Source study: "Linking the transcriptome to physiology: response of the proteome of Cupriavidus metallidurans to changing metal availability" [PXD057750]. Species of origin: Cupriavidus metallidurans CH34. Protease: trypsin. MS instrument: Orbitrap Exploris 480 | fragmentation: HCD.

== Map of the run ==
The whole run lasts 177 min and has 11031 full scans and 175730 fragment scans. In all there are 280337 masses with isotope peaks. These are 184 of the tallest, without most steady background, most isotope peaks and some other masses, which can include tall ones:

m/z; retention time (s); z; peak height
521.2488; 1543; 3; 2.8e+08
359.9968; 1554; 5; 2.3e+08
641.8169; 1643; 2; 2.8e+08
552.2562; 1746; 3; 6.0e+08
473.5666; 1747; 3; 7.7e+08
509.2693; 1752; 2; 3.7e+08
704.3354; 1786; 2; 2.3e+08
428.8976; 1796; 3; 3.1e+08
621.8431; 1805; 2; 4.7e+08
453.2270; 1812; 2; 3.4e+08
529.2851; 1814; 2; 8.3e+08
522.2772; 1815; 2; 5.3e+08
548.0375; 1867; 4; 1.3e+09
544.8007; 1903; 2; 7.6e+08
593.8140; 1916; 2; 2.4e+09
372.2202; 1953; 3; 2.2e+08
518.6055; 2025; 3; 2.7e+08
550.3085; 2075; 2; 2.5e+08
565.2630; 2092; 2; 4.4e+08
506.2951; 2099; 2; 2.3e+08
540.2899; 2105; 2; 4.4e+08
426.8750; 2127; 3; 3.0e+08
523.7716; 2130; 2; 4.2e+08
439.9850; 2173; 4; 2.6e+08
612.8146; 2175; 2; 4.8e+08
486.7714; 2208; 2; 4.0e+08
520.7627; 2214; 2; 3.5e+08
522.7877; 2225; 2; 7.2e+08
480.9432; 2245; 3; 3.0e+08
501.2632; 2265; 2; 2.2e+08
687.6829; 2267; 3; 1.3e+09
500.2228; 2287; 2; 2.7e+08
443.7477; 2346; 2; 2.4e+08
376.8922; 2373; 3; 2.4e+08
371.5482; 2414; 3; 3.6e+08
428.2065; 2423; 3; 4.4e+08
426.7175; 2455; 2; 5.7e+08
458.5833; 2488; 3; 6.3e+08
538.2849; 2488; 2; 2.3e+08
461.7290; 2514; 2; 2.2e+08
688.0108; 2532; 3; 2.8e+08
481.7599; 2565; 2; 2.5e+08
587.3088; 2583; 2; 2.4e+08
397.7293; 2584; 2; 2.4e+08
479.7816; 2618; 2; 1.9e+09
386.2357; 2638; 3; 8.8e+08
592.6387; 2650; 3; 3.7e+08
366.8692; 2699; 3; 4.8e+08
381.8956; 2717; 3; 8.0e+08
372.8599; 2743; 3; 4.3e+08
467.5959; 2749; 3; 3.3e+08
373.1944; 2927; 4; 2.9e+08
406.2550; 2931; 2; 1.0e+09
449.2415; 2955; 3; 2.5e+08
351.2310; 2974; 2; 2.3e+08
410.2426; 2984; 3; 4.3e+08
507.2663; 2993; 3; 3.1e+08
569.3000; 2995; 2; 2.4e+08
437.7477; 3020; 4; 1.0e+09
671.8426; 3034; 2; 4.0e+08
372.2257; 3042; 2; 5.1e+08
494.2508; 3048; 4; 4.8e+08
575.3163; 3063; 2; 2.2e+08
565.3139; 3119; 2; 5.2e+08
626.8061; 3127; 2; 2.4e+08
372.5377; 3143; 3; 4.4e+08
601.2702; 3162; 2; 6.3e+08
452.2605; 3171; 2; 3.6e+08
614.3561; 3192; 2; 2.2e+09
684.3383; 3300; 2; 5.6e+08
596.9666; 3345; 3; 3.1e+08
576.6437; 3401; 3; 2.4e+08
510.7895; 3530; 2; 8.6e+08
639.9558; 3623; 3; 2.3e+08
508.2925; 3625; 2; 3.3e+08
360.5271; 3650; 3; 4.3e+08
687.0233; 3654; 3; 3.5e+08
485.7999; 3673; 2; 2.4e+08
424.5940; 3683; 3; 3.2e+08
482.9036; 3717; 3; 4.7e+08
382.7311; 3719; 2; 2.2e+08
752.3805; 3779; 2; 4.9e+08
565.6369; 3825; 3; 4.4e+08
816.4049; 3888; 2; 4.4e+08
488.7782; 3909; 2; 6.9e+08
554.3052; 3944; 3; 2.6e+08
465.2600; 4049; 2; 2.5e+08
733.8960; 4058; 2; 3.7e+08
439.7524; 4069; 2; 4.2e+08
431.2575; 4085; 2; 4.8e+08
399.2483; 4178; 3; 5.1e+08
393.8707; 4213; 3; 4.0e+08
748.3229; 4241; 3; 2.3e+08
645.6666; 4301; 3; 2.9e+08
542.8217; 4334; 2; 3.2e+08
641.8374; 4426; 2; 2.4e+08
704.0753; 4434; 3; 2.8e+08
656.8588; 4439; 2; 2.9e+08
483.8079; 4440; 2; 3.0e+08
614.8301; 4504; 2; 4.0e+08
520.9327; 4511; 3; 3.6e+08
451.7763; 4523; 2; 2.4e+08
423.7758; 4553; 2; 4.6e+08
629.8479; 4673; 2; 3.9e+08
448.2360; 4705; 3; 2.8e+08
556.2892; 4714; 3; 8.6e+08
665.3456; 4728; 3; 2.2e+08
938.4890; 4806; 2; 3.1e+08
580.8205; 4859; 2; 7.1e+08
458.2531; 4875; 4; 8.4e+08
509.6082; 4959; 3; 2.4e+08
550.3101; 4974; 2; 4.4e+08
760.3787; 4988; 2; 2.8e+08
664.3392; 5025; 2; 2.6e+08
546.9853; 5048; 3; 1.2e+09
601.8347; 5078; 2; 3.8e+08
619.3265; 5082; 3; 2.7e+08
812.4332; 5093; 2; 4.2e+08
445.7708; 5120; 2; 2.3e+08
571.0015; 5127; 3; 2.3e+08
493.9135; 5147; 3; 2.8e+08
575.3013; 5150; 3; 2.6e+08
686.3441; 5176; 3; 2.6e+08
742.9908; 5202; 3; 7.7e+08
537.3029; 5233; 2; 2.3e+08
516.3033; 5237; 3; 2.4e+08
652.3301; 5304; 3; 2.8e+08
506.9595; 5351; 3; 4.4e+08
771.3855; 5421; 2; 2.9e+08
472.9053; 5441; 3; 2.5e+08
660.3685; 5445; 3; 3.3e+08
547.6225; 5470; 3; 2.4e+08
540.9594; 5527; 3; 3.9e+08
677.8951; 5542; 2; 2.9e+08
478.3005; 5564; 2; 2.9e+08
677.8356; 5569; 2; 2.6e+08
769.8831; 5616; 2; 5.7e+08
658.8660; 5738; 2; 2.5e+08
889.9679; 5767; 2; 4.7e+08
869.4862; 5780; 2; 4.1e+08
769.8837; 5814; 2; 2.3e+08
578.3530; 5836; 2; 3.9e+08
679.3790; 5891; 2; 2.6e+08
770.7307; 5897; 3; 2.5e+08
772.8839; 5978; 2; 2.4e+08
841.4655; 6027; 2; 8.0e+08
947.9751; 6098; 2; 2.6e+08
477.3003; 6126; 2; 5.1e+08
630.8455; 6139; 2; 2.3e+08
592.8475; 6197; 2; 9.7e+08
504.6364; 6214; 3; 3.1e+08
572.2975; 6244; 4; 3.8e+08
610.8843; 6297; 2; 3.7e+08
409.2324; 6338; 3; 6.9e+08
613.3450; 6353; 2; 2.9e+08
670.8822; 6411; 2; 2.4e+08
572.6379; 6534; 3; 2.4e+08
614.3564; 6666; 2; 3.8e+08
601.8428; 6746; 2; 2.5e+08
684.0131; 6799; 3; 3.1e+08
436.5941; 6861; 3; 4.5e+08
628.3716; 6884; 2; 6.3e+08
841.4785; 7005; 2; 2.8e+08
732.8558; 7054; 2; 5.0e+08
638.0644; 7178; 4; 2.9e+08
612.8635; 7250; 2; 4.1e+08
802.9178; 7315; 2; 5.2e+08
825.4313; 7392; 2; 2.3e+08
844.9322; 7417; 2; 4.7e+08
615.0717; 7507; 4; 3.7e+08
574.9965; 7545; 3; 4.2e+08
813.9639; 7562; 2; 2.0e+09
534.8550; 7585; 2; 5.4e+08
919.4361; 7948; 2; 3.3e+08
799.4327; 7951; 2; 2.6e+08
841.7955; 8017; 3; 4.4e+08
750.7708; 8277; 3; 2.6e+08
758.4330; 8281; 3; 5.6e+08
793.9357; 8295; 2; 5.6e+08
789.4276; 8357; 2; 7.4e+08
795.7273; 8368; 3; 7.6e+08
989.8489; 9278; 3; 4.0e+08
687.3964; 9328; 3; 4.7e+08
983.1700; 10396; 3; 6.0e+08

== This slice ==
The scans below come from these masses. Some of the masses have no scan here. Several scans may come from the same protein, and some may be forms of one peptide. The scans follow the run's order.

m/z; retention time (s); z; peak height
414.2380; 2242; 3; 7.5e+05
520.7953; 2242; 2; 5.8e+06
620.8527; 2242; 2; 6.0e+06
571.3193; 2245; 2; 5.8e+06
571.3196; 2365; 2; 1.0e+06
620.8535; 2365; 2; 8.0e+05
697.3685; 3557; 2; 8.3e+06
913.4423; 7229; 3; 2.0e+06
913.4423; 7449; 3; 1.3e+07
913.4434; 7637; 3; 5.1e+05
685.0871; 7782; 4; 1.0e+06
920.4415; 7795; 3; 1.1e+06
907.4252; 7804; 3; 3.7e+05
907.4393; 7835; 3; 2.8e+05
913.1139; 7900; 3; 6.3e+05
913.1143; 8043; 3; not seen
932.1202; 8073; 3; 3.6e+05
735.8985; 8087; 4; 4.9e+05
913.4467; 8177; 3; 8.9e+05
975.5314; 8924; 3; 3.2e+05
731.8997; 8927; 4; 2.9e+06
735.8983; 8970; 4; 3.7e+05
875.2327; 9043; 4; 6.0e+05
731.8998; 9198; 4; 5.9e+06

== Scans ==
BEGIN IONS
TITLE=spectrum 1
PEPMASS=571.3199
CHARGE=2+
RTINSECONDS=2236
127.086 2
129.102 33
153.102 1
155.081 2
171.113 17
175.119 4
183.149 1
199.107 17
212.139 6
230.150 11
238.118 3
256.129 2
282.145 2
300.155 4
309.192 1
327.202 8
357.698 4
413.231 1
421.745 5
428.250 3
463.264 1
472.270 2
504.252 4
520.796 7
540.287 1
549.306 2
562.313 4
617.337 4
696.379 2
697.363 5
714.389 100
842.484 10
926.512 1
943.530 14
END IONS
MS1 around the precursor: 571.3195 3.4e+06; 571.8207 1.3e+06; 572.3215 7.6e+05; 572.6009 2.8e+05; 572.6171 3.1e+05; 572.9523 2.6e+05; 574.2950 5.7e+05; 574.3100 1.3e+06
Interpretation: TPTKPLSNQR
Est. probability: 0.99
Fragment ions: 171.113: a2 | 175.119: y1 | 199.107: b2 | 212.139: int(TK-H2O) | 230.150: int(TK) | 282.145: b3-H2O | 300.155: b3 | 309.192: int(PTK-H2O) | 327.202: int(PTK) | 357.698: y6²⁺ | 413.231: y7-NH3²⁺ | 421.745: y7²⁺ | 428.250: b4 | 463.264: y8-H2O²⁺ | 472.270: y8²⁺ | 504.252: y4 | 520.796: y9²⁺ | 562.313: p-H2O²⁺ | 617.337: y5 | 696.379: y6-H2O | 697.363: y6-NH3 | 714.389: y6 | 842.484: y7 | 926.512: y8-NH3 | 943.530: y8

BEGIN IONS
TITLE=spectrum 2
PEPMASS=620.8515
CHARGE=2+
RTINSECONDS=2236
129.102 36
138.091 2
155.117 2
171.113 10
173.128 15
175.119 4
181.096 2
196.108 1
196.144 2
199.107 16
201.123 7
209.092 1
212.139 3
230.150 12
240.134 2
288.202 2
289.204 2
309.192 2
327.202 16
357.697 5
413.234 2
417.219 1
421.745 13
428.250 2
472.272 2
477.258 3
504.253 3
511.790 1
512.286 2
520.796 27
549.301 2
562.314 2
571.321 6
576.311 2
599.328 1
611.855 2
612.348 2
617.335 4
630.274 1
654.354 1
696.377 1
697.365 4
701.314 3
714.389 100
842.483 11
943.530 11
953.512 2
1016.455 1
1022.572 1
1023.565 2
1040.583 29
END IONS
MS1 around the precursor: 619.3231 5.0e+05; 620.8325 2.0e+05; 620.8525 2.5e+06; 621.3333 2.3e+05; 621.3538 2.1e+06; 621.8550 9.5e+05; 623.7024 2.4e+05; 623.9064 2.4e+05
Compared with scan 1, this peptide measures about 99.06 Da heavier. Shared peaks include that scan's y5, y6, y6²⁺, y7, y7²⁺, y8, y8²⁺ and y9²⁺.
Interpretation: VTPTKPLSNQR
Est. probability: 0.99
Fragment ions: 171.113: int(TP-CO) | 173.128: a2 | 175.119: y1 | 181.096: int(TP-H2O) | 199.107: int(TP) | 201.123: b2 | 212.139: int(TK-H2O) | 230.150: int(TK) | 309.192: int(PTK-H2O) | 327.202: int(PTK) | 357.697: y6²⁺ | 413.234: y7-NH3²⁺ | 417.219: y3 | 421.745: y7²⁺ | 428.250: int(TPTK) | 472.272: y8²⁺ | 504.253: y4 | 511.790: y9-H2O²⁺ | 512.286: y9-NH3²⁺ | 520.796: y9²⁺ | 562.314: y10-H2O²⁺ | 571.321: y10²⁺ | 599.328: y5-H2O | 617.335: y5 | 696.377: y6-H2O | 697.365: y6-NH3 | 714.389: y6 | 842.483: y7 | 943.530: y8 | 1022.572: y9-H2O | 1023.565: y9-NH3 | 1040.583: y9

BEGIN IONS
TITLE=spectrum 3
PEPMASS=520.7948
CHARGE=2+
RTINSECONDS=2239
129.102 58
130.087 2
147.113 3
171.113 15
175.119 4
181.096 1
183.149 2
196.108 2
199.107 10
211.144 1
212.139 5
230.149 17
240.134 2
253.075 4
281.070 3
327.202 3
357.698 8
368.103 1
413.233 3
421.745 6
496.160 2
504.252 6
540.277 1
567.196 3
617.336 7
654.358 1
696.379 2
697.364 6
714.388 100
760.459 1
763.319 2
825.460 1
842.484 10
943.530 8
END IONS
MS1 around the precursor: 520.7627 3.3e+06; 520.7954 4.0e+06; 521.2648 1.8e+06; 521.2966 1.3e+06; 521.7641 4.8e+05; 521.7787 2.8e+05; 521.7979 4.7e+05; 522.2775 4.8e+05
Compared with scan 1, the neutral mass is about 101.05 Da lighter. Recurring here: that scan's y1, y4, y5, y6, y6²⁺, y7, y7²⁺ and y8. Shifted by that mass: scan 1's b3 to 199.107 (b2 here), b4 to 327.202 (b3 here).
Interpretation: PTKPLSNQR
Est. probability: 0.99
Fragment ions: 171.113: a2 | 175.119: y1 | 181.096: b2-H2O | 183.149: int(PL-CO) | 199.107: b2 | 211.144: int(PL) | 212.139: int(TK-H2O) | 230.149: int(TK) | 327.202: b3 | 357.698: y6²⁺ | 413.233: y7-NH3²⁺ | 421.745: y7²⁺ | 504.252: y4 | 540.277: int(PLSNQ) | 617.336: y5 | 696.379: y6-H2O | 697.364: y6-NH3 | 714.388: y6 | 825.460: y7-NH3 | 842.484: y7 | 943.530: y8

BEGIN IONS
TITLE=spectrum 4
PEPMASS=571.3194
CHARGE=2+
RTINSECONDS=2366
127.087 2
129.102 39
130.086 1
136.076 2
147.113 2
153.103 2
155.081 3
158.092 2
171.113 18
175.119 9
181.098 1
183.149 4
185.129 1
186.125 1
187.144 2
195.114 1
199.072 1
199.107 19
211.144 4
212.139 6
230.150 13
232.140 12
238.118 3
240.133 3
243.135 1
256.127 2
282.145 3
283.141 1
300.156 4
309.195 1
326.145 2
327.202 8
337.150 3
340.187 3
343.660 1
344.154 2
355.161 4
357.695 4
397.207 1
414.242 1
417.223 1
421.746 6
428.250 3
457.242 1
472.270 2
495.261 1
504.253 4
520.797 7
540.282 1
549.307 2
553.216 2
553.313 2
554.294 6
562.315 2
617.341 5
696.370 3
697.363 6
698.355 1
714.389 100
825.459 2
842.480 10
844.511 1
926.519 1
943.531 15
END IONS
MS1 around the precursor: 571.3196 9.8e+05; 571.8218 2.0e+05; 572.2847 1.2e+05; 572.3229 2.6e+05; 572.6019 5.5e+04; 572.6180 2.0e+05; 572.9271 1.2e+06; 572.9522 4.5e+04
Same precursor as scan 1, but 2 min later. Shared peaks include scan 1's y5, y6, y6²⁺, y7, y7²⁺, y8, y8²⁺ and y9²⁺.
Interpretation: TPTKPLSNQR
Est. probability: 0.99
Fragment ions: 158.092: y1-NH3 | 171.113: a2 | 175.119: y1 | 181.098: b2-H2O | 183.149: int(PL-CO) | 199.107: b2 | 211.144: int(PL) | 212.139: int(TK-H2O) | 230.150: int(TK) | 282.145: b3-H2O | 300.156: b3 | 327.202: int(PTK) | 357.695: y6²⁺ | 417.223: y3 | 421.746: y7²⁺ | 428.250: b4 | 472.270: y8²⁺ | 504.253: y4 | 520.797: y9²⁺ | 540.282: int(PLSNQ) | 562.315: p-H2O²⁺ | 617.341: y5 | 697.363: y6-NH3 | 714.389: y6 | 825.459: y7-NH3 | 842.480: y7 | 943.531: y8

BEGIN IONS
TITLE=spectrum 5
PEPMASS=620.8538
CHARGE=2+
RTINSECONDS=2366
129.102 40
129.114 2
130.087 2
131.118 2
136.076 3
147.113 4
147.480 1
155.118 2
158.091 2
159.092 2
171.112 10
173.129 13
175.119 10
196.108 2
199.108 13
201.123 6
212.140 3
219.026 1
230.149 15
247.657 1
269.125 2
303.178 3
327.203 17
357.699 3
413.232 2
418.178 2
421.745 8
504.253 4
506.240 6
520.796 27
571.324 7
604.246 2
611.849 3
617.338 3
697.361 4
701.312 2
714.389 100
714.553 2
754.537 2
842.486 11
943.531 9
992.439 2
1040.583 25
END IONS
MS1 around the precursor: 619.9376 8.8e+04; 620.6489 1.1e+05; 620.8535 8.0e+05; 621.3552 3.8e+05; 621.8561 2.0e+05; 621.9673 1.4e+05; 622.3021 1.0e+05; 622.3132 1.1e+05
Same precursor as scan 2, but 2 min later. Recurring here: scan 2's y6, y6²⁺, y7, y7²⁺, y8, y9, y9²⁺ and y10²⁺.
Interpretation: VTPTKPLSNQR
Est. probability: 0.99
Fragment ions: 129.114: immonium R | 158.091: y1-NH3 | 171.112: int(TP-CO) | 173.129: a2 | 175.119: y1 | 199.108: int(TP) | 201.123: b2 | 212.140: int(TK-H2O) | 230.149: int(TK) | 303.178: y2 | 327.203: int(PTK) | 357.699: y6²⁺ | 413.232: y7-NH3²⁺ | 421.745: y7²⁺ | 504.253: y4 | 520.796: y9²⁺ | 571.324: y10²⁺ | 611.849: p-H2O²⁺ | 617.338: y5 | 697.361: y6-NH3 | 714.389: y6 | 842.486: y7 | 943.531: y8 | 1040.583: y9

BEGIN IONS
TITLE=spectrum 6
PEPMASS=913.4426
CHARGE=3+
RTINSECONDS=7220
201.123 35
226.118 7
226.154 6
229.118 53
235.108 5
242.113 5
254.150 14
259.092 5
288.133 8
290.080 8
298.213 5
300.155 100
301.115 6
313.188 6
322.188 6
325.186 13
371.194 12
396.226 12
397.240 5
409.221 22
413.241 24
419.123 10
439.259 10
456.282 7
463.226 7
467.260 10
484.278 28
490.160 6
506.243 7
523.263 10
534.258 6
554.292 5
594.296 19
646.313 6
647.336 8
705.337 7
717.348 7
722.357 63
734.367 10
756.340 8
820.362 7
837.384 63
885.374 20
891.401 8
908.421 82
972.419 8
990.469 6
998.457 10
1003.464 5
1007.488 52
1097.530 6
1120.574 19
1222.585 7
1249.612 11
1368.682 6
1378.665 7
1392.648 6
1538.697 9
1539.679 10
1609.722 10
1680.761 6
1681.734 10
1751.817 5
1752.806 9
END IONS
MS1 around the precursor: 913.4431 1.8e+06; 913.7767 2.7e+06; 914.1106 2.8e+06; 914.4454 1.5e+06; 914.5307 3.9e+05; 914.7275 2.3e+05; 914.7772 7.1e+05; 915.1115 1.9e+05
Interpretation: DLALAYSPGVAAAC(+57.02)EEIVAN(+0.98)QANSFR
Est. probability: 0.98
Fragment ions: 201.123: a2 | 229.118: b2 | 235.108: int(AY) | 242.113: int(SPG) | 254.150: int(PGV) | 259.092: int(EE) | 290.080: int(C(+57.02)E) | 298.213: int(LAL) | 300.155: b3 | 313.188: int(VAAA) | 322.188: y2 | 325.186: int(PGVA) | 396.226: int(PGVAA) | 409.221: y3 | 413.241: b4 | 419.123: int(C(+57.02)EE) | 456.282: a5 | 467.260: int(PGVAAA) | 484.278: b5 | 490.160: int(AC(+57.02)EE) | 506.243: y4-NH3 | 523.263: y4 | 594.296: y5 | 647.336: b6 | 705.337: y6-NH3 | 722.357: y6 | 734.367: b7 | 820.362: y7-NH3 | 837.384: y7 | 891.401: y8-NH3 | 908.421: y8 | 990.469: y9-NH3 | 1007.488: y9 | 1120.574: y10 | 1249.612: y11 | 1378.665: y12 | 1538.697: y13 | 1609.722: y14 | 1680.761: y15 | 1751.817: y16 | 1752.806: y16 iso1

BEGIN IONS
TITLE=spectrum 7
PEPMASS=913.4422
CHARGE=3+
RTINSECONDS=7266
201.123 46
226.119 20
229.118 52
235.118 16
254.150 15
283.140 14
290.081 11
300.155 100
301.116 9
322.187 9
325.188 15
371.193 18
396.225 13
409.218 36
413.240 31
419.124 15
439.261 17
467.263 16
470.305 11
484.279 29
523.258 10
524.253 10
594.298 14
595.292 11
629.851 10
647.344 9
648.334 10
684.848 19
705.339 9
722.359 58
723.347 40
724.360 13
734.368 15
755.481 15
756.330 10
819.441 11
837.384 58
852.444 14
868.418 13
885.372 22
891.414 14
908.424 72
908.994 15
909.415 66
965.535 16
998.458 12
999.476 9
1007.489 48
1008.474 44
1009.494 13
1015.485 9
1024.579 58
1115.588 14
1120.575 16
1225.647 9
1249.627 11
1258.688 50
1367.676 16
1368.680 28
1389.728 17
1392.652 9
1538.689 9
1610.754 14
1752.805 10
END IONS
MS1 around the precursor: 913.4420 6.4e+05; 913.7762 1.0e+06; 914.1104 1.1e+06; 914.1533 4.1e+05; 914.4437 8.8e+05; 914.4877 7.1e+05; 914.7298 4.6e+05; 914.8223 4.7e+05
The same precursor as scan 6. The peaks in common include scan 6's y5, y6, y7, y8, y9, y10, y11 and y13.
Interpretation: DLALAYSPGVAAAC(+57.02)EEIVAN(+0.98)QANSFR
Est. probability: 0.90
Fragment ions: 201.123: a2 | 229.118: b2 | 254.150: int(PGV) | 290.081: int(C(+57.02)E) | 300.155: b3 | 322.187: y2 | 325.188: int(PGVA) | 396.225: int(PGVAA) | 409.218: y3 | 413.240: b4 | 419.124: int(C(+57.02)EE) | 467.263: int(PGVAAA) | 484.279: b5 | 523.258: y4 | 594.298: y5 | 647.344: b6 | 705.339: y6-NH3 | 722.359: y6 | 734.368: b7 | 837.384: y7 | 908.424: y8 | 1007.489: y9 | 1120.575: y10 | 1249.627: y11 | 1538.689: y13

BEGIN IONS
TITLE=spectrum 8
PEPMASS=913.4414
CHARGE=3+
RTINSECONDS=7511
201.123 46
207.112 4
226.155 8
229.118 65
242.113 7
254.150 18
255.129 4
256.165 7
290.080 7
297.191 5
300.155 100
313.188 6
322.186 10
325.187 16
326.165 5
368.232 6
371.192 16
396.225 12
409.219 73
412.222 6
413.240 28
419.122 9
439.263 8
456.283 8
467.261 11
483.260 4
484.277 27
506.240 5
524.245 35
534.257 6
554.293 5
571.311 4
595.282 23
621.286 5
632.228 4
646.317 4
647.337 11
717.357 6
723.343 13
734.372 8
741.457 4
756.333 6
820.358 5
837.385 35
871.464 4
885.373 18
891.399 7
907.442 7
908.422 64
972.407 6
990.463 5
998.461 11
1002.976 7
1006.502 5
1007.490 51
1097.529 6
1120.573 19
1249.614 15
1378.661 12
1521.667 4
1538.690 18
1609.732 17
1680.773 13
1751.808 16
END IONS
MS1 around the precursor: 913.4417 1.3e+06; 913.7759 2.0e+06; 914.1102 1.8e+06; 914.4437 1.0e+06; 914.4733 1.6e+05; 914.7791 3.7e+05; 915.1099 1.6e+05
Same precursor as scan 7, but 4 min later. A modification may sit on another residue here, which would move the fragments between the two sites. The peaks in common include scan 7's y2, y3, y7, y8, y9, y10, y11 and y13.
Interpretation: DLALAYSPGVAAAC(+57.02)EEIVANQAN(+0.98)SFR
Est. probability: 0.99
Fragment ions: 201.123: a2 | 229.118: b2 | 242.113: int(SPG) | 254.150: int(PGV) | 256.165: int(ALA) | 290.080: int(C(+57.02)E) | 300.155: b3 | 313.188: int(VAAA) | 322.186: y2 | 325.187: int(PGVA) | 396.225: int(PGVAA) | 409.219: y3 | 413.240: b4 | 419.122: int(C(+57.02)EE) | 456.283: a5 | 467.261: int(PGVAAA) | 484.277: b5 | 506.240: y4-H2O | 524.245: y4 | 595.282: y5 | 647.337: b6 | 723.343: y6 | 734.372: b7 | 820.358: y7-NH3 | 837.385: y7 | 891.399: y8-NH3 | 907.442: p-H2O³⁺ | 908.422: y8 | 990.463: y9-NH3 | 1002.976: y19²⁺ | 1007.490: y9 | 1120.573: y10 | 1249.614: y11 | 1378.661: y12 | 1521.667: y13-NH3 | 1538.690: y13 | 1609.732: y14 | 1680.773: y15 | 1751.808: y16

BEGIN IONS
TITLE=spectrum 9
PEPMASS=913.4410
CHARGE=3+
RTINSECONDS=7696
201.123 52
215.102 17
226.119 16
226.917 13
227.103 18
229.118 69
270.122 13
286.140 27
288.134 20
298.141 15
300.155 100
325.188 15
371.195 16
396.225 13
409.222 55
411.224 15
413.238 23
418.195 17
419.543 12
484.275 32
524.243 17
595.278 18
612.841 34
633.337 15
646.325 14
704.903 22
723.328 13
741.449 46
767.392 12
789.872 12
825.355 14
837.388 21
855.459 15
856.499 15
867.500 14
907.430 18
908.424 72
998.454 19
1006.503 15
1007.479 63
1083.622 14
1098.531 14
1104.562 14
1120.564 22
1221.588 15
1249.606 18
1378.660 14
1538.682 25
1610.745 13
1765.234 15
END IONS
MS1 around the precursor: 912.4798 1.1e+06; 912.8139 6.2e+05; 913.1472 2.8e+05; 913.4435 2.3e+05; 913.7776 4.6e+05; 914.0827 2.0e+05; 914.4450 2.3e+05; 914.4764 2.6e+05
The same precursor as scan 8, but 3 min later. Shared peaks include that scan's y6, y7, y8, y9, y10, y11, y12 and y13.
Interpretation: DLALAYSPGVAAAC(+57.02)EEIVANQAN(+0.98)SFR
Est. probability: 0.98
Fragment ions: 201.123: a2 | 229.118: b2 | 298.141: y5²⁺ | 300.155: b3 | 325.188: int(PGVA) | 396.225: int(PGVAA) | 409.222: y3 | 413.238: b4 | 484.275: b5 | 524.243: y4 | 595.278: y5 | 723.328: y6 | 837.388: y7 | 907.430: p-H2O³⁺ | 908.424: y8 | 1007.479: y9 | 1120.564: y10 | 1249.606: y11 | 1378.660: y12 | 1538.682: y13

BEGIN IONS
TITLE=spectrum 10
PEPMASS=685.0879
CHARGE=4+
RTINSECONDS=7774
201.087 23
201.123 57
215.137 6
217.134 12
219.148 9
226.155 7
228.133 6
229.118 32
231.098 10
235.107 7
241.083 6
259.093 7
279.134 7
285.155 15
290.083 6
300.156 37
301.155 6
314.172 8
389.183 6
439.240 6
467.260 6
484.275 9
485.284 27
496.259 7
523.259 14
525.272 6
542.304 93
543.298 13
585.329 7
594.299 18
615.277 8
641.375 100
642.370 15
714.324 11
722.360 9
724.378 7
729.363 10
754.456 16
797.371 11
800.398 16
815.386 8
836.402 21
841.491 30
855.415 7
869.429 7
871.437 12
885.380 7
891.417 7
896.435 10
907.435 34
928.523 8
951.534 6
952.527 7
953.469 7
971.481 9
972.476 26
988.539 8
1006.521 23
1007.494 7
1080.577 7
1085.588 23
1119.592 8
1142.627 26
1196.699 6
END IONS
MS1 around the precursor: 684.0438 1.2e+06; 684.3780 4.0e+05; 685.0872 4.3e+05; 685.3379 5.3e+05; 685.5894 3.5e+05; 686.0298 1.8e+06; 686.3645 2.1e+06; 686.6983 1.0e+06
Relative to scan 9, this peptide measures about 0.98 Da lighter. Recurring here: that scan's b2, b3 and b5. Moved by the same mass: that scan's y4 to 523.259, y5 to 594.299, y6 to 722.360, y7 to 836.402, y8 to 907.435.
Interpretation: DLALAYSPGVAAAC(+57.02)EEIVANQANSFR
Est. probability: 0.90
Fragment ions: 201.123: a2 | 228.133: int(GVA) | 229.118: b2 | 285.155: int(VAN) | 300.156: b3 | 467.260: int(PGVAAA) | 484.275: b5 | 523.259: y4 | 594.299: y5 | 722.360: y6 | 836.402: y7 | 907.435: y8 | 1006.521: y9 | 1119.592: y10
Probable second peptide in the scan: AELADDVTVGPFSIVGPNVR, charge 3, m/z 686.03; its peaks: 201.087: b2 | 314.172: b3 | 485.284: y4 | 542.304: y5 | 641.375: y6 | 754.456: y7 | 841.491: y8 | 1142.627: y11

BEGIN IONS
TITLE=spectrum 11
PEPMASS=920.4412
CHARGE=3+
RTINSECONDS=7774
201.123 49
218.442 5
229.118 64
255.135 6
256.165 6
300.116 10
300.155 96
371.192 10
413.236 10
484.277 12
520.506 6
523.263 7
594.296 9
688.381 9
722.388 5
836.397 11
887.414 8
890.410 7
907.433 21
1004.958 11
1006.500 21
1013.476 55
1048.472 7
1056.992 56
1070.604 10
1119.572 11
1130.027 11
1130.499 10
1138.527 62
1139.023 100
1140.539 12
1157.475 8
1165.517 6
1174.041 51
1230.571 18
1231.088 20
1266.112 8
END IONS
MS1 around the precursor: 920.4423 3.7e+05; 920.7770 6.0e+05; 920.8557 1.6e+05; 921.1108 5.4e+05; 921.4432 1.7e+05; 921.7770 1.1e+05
Interpretation: DLALAYSPGVAAAC(+57.02)EEIVANQANSFR with a sodium ion in place of a proton (+21.982 Da); the site is not settled
Est. probability: 0.40
Fragment ions: 201.123: a2 | 229.118: b2 | 256.165: int(ALA) | 300.155: b3 | 413.236: b4 | 484.277: b5 | 523.263: y4 | 594.296: y5 | 836.397: y7 | 890.410: y8-NH3 | 907.433: y8 | 1004.958: y19-NH3²⁺ | 1006.500: y9 | 1013.476: y19²⁺ | 1048.472: y20-NH3²⁺ | 1056.992: y20²⁺ | 1119.572: y10 | 1130.027: y21-NH3²⁺ | 1138.527: y21²⁺ | 1139.023: y21²⁺ iso1 | 1165.517: y22-NH3²⁺ | 1174.041: y22²⁺ | 1230.571: y23²⁺ | 1266.112: y24²⁺

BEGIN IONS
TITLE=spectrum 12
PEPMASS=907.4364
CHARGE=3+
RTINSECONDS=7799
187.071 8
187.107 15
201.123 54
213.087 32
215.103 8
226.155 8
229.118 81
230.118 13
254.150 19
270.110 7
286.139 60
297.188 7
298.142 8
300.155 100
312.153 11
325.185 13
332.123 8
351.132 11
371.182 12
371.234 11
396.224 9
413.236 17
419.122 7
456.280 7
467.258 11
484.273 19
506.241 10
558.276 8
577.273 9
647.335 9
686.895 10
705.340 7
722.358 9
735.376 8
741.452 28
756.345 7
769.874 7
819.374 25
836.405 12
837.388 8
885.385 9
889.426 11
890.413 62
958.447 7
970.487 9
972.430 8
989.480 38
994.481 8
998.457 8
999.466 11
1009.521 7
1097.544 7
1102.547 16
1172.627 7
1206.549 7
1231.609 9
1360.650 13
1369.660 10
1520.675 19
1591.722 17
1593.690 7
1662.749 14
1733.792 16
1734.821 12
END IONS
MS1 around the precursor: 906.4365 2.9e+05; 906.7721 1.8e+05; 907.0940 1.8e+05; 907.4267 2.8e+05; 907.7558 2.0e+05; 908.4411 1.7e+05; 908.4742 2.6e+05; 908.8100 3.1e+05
Interpretation: unidentified

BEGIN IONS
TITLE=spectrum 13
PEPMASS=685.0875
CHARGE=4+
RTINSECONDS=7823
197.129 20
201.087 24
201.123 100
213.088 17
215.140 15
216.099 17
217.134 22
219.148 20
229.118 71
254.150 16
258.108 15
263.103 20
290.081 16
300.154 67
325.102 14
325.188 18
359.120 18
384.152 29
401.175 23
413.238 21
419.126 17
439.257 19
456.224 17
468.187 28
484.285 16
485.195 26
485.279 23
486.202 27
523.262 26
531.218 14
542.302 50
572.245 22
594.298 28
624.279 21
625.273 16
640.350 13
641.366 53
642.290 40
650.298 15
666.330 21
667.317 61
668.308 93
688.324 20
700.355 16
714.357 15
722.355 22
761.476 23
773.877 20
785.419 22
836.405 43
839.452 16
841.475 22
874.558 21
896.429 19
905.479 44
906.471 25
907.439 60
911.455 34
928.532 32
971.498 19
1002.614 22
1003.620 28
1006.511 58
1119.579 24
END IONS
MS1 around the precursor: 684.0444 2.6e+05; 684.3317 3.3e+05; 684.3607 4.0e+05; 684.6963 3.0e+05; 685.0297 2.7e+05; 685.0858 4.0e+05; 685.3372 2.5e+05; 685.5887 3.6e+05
The same precursor as scan 10. The peaks in common include scan 10's b5, y4, y5, y6, y7, y8, y9 and y10.
Interpretation: DLALAYSPGVAAAC(+57.02)EEIVANQANSFR
Est. probability: 0.90
Fragment ions: 201.123: a2 | 229.118: b2 | 254.150: int(PGV) | 300.154: b3 | 325.188: int(PGVA) | 401.175: int(QANS) | 413.238: b4 | 484.285: b5 | 523.262: y4 | 594.298: y5 | 722.355: y6 | 836.405: y7 | 907.439: y8 | 1006.511: y9 | 1119.579: y10

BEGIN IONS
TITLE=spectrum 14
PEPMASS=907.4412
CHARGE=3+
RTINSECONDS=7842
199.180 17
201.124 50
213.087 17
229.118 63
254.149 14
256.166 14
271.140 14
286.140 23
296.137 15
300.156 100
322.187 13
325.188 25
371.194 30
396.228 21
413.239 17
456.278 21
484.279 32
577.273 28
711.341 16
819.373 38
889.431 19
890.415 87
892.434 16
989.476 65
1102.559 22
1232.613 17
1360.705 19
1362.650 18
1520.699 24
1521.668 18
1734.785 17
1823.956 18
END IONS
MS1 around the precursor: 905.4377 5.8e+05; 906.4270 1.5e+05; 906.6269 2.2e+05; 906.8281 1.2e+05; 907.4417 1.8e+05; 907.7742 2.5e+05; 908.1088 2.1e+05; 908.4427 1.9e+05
Interpretation: DLALAYSPGVAAAC(+57.02)EEIVANQAN(-17.03)SFR
Est. probability: 0.35
Fragment ions: 201.124: a2 | 229.118: b2 | 254.149: int(PGV) | 256.166: int(ALA) | 300.156: b3 | 322.187: y2 | 325.188: int(PGVA) | 413.239: b4 | 484.279: b5 | 577.273: y5 | 819.373: y7 | 890.415: y8 | 989.476: y9 | 1102.559: y10 | 1520.699: y13

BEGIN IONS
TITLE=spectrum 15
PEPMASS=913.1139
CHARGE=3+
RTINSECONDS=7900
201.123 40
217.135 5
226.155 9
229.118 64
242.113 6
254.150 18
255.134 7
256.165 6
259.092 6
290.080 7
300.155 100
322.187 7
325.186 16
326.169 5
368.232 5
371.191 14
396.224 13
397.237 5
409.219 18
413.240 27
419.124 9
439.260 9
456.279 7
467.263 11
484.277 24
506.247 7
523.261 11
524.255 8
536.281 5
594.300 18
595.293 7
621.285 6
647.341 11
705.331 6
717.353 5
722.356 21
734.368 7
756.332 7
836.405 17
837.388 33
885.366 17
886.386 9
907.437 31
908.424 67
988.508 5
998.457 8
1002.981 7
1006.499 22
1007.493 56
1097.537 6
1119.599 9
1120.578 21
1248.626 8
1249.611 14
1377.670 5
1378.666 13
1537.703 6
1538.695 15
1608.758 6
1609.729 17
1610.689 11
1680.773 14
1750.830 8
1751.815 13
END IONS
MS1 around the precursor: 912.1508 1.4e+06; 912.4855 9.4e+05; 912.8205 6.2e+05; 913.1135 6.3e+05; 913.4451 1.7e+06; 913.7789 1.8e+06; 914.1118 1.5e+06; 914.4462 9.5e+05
The same neutral mass as scan 13, in a different charge state. Recurring here: that scan's b5, y4, y5, y6, y7, y8, y9 and y10.
Interpretation: DLALAYSPGVAAAC(+57.02)EEIVANQANSFR
Est. probability: 0.99
Fragment ions: 201.123: a2 | 229.118: b2 | 242.113: int(SPG) | 254.150: int(PGV) | 256.165: int(ALA) | 259.092: int(EE) | 290.080: int(C(+57.02)E) | 300.155: b3 | 322.187: y2 | 325.186: int(PGVA) | 396.224: int(PGVAA) | 409.219: y3 | 413.240: b4 | 419.124: int(C(+57.02)EE) | 456.279: a5 | 467.263: int(PGVAAA) | 484.277: b5 | 523.261: y4 | 594.300: y5 | 647.341: b6 | 705.331: y6-NH3 | 722.356: y6 | 734.368: b7 | 836.405: y7 | 907.437: y8 | 1006.499: y9 | 1119.599: y10 | 1248.626: y11 | 1377.670: y12 | 1537.703: y13 | 1750.830: y16

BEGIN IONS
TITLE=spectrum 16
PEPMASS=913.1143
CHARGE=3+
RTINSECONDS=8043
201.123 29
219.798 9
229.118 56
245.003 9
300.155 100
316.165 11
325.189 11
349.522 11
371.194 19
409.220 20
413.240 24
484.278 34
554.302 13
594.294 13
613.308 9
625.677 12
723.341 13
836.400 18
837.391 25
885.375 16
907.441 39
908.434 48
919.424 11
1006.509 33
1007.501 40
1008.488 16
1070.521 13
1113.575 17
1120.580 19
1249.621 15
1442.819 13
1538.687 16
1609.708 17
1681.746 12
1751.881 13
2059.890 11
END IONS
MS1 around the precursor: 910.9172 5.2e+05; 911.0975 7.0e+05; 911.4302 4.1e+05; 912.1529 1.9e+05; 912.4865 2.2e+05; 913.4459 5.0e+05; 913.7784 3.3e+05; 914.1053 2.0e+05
The same neutral mass as scan 13, in a different charge state, but 4 min later. The peaks in common include scan 13's b2, b3, b4, b5, y5, y7, y8 and y9.
Interpretation: DLALAYSPGVAAAC(+57.02)EEIVANQANSFR
Est. probability: 0.90
Fragment ions: 201.123: a2 | 229.118: b2 | 300.155: b3 | 325.189: int(PGVA) | 409.220: y3 | 413.240: b4 | 484.278: b5 | 594.294: y5 | 836.400: y7 | 907.441: y8 | 1006.509: y9

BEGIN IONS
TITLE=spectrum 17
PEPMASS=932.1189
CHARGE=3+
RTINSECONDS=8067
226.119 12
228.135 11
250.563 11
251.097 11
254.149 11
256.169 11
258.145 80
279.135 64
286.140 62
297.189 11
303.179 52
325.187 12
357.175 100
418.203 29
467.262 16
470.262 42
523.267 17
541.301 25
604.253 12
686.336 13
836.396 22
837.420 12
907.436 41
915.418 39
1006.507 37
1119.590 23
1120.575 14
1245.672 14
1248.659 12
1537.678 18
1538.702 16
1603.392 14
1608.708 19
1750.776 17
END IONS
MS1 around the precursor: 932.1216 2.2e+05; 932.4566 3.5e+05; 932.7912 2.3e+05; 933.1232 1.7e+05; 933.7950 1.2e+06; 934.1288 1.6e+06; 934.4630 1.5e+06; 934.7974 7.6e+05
Interpretation: (+57.02)-DLALAYSPGVAAAC(+57.02)EEIVANQANSFR
Est. probability: 0.35
Fragment ions: 228.135: int(GVA) | 254.149: int(PGV) | 258.145: a2 | 286.140: b2 | 325.187: int(PGVA) | 357.175: b3 | 467.262: int(PGVAAA) | 470.262: b4 | 523.267: y4 | 541.301: b5 | 836.396: y7 | 907.436: y8 | 1006.507: y9 | 1119.590: y10 | 1537.678: y13

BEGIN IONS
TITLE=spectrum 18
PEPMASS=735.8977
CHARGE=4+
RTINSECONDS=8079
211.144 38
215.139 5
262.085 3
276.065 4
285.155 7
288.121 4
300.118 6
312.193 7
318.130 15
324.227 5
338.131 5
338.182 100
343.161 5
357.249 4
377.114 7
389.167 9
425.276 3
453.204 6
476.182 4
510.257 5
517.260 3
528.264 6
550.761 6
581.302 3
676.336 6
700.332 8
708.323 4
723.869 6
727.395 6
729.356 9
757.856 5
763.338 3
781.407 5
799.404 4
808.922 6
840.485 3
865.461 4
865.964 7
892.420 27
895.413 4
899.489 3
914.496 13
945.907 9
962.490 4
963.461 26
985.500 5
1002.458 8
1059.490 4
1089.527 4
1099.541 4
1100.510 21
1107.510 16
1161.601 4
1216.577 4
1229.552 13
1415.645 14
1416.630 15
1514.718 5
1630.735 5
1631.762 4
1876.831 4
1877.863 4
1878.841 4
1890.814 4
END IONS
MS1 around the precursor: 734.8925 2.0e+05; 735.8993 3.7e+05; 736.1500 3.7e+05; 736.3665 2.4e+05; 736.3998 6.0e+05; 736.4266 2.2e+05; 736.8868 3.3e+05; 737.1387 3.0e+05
Interpretation: GNLVAVITN(+0.98)GTAVLGLGDIGAAASKPVM(+15.99)EGK
Est. probability: 0.60
Fragment ions: 285.155: b3 | 581.302: y12²⁺ | 676.336: y6 | 723.869: y15²⁺ | 808.922: y17²⁺ | 865.461: y18²⁺ | 865.964: y18²⁺ iso1 | 962.490: y9 | 1161.601: y12

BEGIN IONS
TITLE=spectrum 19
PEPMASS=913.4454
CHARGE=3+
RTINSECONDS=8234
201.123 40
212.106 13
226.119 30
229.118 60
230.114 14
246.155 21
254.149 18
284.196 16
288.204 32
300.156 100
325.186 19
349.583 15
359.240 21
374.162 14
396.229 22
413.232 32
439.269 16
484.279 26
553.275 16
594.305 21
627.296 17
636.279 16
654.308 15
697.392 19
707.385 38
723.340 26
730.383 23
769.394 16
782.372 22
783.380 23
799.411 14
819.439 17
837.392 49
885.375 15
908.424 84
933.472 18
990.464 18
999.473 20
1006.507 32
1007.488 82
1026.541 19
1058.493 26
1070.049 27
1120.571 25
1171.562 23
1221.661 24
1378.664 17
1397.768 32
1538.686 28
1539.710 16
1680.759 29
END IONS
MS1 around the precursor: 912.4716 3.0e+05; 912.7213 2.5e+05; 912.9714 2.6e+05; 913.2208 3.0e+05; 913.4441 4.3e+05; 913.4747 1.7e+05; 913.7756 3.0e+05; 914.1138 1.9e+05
Same precursor as scan 6, but 17 min later. A modification may sit on another residue here, which would move the fragments between the two sites. The peaks in common include scan 6's y5, y7, y8, y9, y10, y12, y13 and y15.
Interpretation: DLALAYSPGVAAAC(+57.02)EEIVANQ(+0.98)ANSFR
Est. probability: 0.70
Competing matches: DLALAYSPGVAAAC(+57.02)EEIVANQAN(+0.98)SFR, 0.20; DLALAYSPGVAAAC(+57.02)EEIVAN(+0.98)QANSFR, 0.10
The site of the modification is ambiguous.
Fragment ions (first sequence): 201.123: a2 | 229.118: b2 | 254.149: int(PGV) | 284.196: int(IVA) | 300.156: b3 | 325.186: int(PGVA) | 413.232: b4 | 484.279: b5 | 594.305: y5 | 723.340: y6 | 837.392: y7 | 908.424: y8 | 990.464: y9-NH3 | 1007.488: y9 | 1120.571: y10 | 1378.664: y12 | 1538.686: y13 | 1680.759: y15

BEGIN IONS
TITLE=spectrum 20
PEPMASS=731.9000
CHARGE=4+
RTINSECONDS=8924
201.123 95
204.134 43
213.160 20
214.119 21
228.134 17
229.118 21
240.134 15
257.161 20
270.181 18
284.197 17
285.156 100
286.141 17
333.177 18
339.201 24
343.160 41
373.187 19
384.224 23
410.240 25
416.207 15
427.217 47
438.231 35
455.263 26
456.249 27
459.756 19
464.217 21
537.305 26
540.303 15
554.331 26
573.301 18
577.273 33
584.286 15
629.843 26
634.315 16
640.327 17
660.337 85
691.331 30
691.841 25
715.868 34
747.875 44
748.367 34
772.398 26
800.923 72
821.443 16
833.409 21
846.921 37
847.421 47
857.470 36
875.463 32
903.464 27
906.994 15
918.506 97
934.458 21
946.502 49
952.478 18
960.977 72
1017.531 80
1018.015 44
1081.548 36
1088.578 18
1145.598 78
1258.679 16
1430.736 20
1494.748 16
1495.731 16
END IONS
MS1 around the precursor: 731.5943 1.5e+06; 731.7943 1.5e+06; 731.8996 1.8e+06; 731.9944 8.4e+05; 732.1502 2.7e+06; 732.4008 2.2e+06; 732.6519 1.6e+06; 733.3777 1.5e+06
Interpretation: GNLVAVITN(+0.98)GTAVLGLGDIGAAASKPVMEGK
Est. probability: 0.90
Fragment ions: 201.123: int(DI-CO) | 204.134: y2 | 213.160: int(LV) | 214.119: int(AAA) | 228.134: int(NL) | 229.118: int(DI) | 257.161: a3 | 270.181: int(VAV) | 284.197: int(LVA) | 285.156: b3 | 286.141: int(LGD) | 333.177: y3 | 343.160: int(GLGD) | 384.224: b4 | 438.231: y8²⁺ | 455.263: b5 | 464.217: y4 | 537.305: b6-NH3 | 554.331: b6 | 573.301: y12²⁺ | 629.843: y13²⁺ | 660.337: y6 | 715.868: y15²⁺ | 800.923: y17²⁺ | 857.470: y18²⁺ | 875.463: y8 | 906.994: y19²⁺ | 918.506: y29³⁺ | 946.502: y9 | 1017.531: y10 | 1088.578: y11 | 1145.598: y12 | 1258.679: y13 | 1430.736: y15

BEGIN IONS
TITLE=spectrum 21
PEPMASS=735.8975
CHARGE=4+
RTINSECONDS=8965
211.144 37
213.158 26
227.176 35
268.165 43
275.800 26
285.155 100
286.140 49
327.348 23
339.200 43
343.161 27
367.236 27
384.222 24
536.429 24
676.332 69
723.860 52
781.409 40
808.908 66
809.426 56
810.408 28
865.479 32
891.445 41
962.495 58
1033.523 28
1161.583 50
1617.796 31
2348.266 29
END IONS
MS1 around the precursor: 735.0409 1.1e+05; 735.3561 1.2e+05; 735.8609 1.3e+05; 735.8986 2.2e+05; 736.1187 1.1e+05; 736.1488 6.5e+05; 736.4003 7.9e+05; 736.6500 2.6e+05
Against scan 20, the neutral mass is about 15.99 Da heavier. Shared peaks include that scan's b3 and b4. Shifted by that mass: that scan's y6 to 676.332, y8 to 891.445, y9 to 962.495, y10 to 1033.523, y12 to 1161.583.
Interpretation: GNLVAVITN(+0.98)GTAVLGLGDIGAAASKPVM(+15.99)EGK
Est. probability: 0.90
Fragment ions: 213.158: int(LV) | 285.155: b3 | 286.140: int(LGD) | 343.161: int(GLGD) | 384.222: b4 | 676.332: y6 | 723.860: y15²⁺ | 808.908: y17²⁺ | 865.479: b9-H2O | 891.445: y8 | 962.495: y9 | 1033.523: y10 | 1161.583: y12

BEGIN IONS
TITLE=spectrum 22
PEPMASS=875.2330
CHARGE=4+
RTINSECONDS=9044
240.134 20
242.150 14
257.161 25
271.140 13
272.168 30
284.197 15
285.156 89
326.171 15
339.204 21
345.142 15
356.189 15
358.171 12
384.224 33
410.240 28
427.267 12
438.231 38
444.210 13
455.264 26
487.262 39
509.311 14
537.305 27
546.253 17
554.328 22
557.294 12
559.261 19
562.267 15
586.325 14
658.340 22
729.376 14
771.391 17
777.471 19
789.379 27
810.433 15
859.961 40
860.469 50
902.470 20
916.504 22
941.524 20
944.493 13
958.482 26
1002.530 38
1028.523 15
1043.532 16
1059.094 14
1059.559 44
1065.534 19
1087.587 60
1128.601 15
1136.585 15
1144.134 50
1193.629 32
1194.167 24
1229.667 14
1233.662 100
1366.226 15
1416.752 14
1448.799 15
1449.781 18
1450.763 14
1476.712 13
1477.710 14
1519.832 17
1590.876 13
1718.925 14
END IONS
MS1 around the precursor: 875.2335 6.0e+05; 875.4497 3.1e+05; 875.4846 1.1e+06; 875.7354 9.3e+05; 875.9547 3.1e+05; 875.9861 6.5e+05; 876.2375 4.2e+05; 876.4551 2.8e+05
Interpretation: GNLVAVITNGTAVLGLGDIGAAASKPVMEGK(+58.01)AGLFK
Est. probability: 0.15
Competing matches: GNLVAVITNGTAVLGLGDIGAAASK(+58.01)PVMEGKAGLFK, 0.15
The site of the modification is ambiguous.
Fragment ions (first sequence): 242.150: int(IGA) | 257.161: a3 | 271.140: int(GAAA) | 284.197: int(LVA) | 285.156: b3 | 384.224: b4 | 427.267: a5 | 438.231: b5-NH3 | 444.210: int(EGK(+58.01)A) | 455.264: b5 | 537.305: b6-NH3 | 554.328: b6 | 860.469: y17²⁺ | 944.493: y29³⁺ | 1059.559: y21²⁺ | 1193.629: b13-NH3 | 1194.167: y24²⁺ | 1229.667: y25²⁺ | 1449.781: y13

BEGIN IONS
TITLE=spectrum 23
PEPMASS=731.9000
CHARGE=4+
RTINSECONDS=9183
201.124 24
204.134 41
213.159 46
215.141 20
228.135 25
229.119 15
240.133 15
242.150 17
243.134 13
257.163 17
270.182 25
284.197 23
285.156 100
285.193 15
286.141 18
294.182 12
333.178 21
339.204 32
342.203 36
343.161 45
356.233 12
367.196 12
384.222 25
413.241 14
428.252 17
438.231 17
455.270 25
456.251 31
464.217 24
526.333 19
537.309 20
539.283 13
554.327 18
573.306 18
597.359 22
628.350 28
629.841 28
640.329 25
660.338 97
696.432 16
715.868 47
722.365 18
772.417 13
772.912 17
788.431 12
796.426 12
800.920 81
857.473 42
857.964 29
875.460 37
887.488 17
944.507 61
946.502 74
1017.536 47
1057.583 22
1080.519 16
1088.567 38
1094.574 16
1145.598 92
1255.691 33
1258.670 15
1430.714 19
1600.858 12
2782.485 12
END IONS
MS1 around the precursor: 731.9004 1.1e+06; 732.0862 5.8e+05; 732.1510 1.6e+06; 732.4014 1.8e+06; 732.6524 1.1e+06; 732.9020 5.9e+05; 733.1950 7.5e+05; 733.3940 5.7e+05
Same precursor as scan 20, but 4 min later. Shared peaks include that scan's y12, y12²⁺, y13, y13²⁺, y15, y15²⁺, y17²⁺ and y18²⁺.
Interpretation: GNLVAVITN(+0.98)GTAVLGLGDIGAAASKPVMEGK
Est. probability: 0.90
Fragment ions: 201.124: int(DI-CO) | 204.134: y2 | 213.159: int(LV) | 215.141: int(IT) | 228.135: int(NL) | 229.119: int(DI) | 242.150: int(IGA) | 257.163: a3 | 270.182: int(VAV) | 284.197: int(LVA) | 285.156: b3 | 286.141: int(LGD) | 333.178: y3 | 343.161: int(GLGD) | 367.196: b4-NH3 | 384.222: b4 | 438.231: y8²⁺ | 455.270: b5 | 464.217: y4 | 526.333: a6 | 537.309: b6-NH3 | 554.327: b6 | 573.306: y12²⁺ | 629.841: y13²⁺ | 660.338: y6 | 715.868: y15²⁺ | 772.417: y16²⁺ | 788.431: y7 | 800.920: y17²⁺ | 857.473: y18²⁺ | 875.460: y8 | 946.502: y9 | 1017.536: y10 | 1088.567: y11 | 1094.574: b12-H2O | 1145.598: y12 | 1258.670: y13 | 1430.714: y15 | 1600.858: y17

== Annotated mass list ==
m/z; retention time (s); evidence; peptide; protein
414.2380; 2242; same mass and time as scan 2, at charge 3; VTPTKPLSNQR; maeB1
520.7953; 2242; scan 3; PTKPLSNQR; maeB1
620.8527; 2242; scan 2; VTPTKPLSNQR; maeB1
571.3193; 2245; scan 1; TPTKPLSNQR; maeB1
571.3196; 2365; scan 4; TPTKPLSNQR; maeB1
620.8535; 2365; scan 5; VTPTKPLSNQR; maeB1
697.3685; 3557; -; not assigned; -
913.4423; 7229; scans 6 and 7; DLALAYSPGVAAAC(+57.02)EEIVAN(+0.98)QANSFR; maeB1
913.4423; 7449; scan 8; DLALAYSPGVAAAC(+57.02)EEIVANQAN(+0.98)SFR; maeB1
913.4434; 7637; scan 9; DLALAYSPGVAAAC(+57.02)EEIVANQAN(+0.98)SFR; maeB1
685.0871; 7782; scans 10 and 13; DLALAYSPGVAAAC(+57.02)EEIVANQANSFR; maeB1
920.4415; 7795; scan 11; DLALAYSPGVAAAC(+57.02)EEIVANQANSFR plus a sodium ion in place of a proton (+21.982 Da), site not determined (only a guess); maeB1, if the peptide is right
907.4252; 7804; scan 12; not assigned; -
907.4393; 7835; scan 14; DLALAYSPGVAAAC(+57.02)EEIVANQAN(-17.03)SFR (only a guess); maeB1, if the peptide is right
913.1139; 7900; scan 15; DLALAYSPGVAAAC(+57.02)EEIVANQANSFR; maeB1
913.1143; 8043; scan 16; DLALAYSPGVAAAC(+57.02)EEIVANQANSFR; maeB1
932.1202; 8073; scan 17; (+57.02)-DLALAYSPGVAAAC(+57.02)EEIVANQANSFR (only a guess); maeB1, if the peptide is right
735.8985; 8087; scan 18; GNLVAVITN(+0.98)GTAVLGLGDIGAAASKPVM(+15.99)EGK (uncertain); maeB1, if the peptide is right
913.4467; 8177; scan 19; DLALAYSPGVAAAC(+57.02)EEIVANQ(+0.98)ANSFR (site uncertain); maeB1
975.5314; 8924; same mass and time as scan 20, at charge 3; GNLVAVITN(+0.98)GTAVLGLGDIGAAASKPVMEGK; maeB1
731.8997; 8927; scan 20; GNLVAVITN(+0.98)GTAVLGLGDIGAAASKPVMEGK; maeB1
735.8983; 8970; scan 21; GNLVAVITN(+0.98)GTAVLGLGDIGAAASKPVM(+15.99)EGK; maeB1
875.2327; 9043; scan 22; GNLVAVITNGTAVLGLGDIGAAASKPVMEGK(+58.01)AGLFK (only a guess); maeB1, if the peptide is right
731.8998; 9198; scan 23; GNLVAVITN(+0.98)GTAVLGLGDIGAAASKPVMEGK; maeB1

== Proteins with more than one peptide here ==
- Scans 1, 2, 3, 4, 5, 6, 7, 8, 9, 10, 13, 15, 16, 19, 20, 21 and 23: 5 peptides of Fused malic enzyme oxidoreductase phosphotransacetylase (maeB1, Q1LIV8). These scans cover residues 126-162 and 167-197 of its 861 residues. Scans 11, 14, 17, 18 and 22 may belong here too.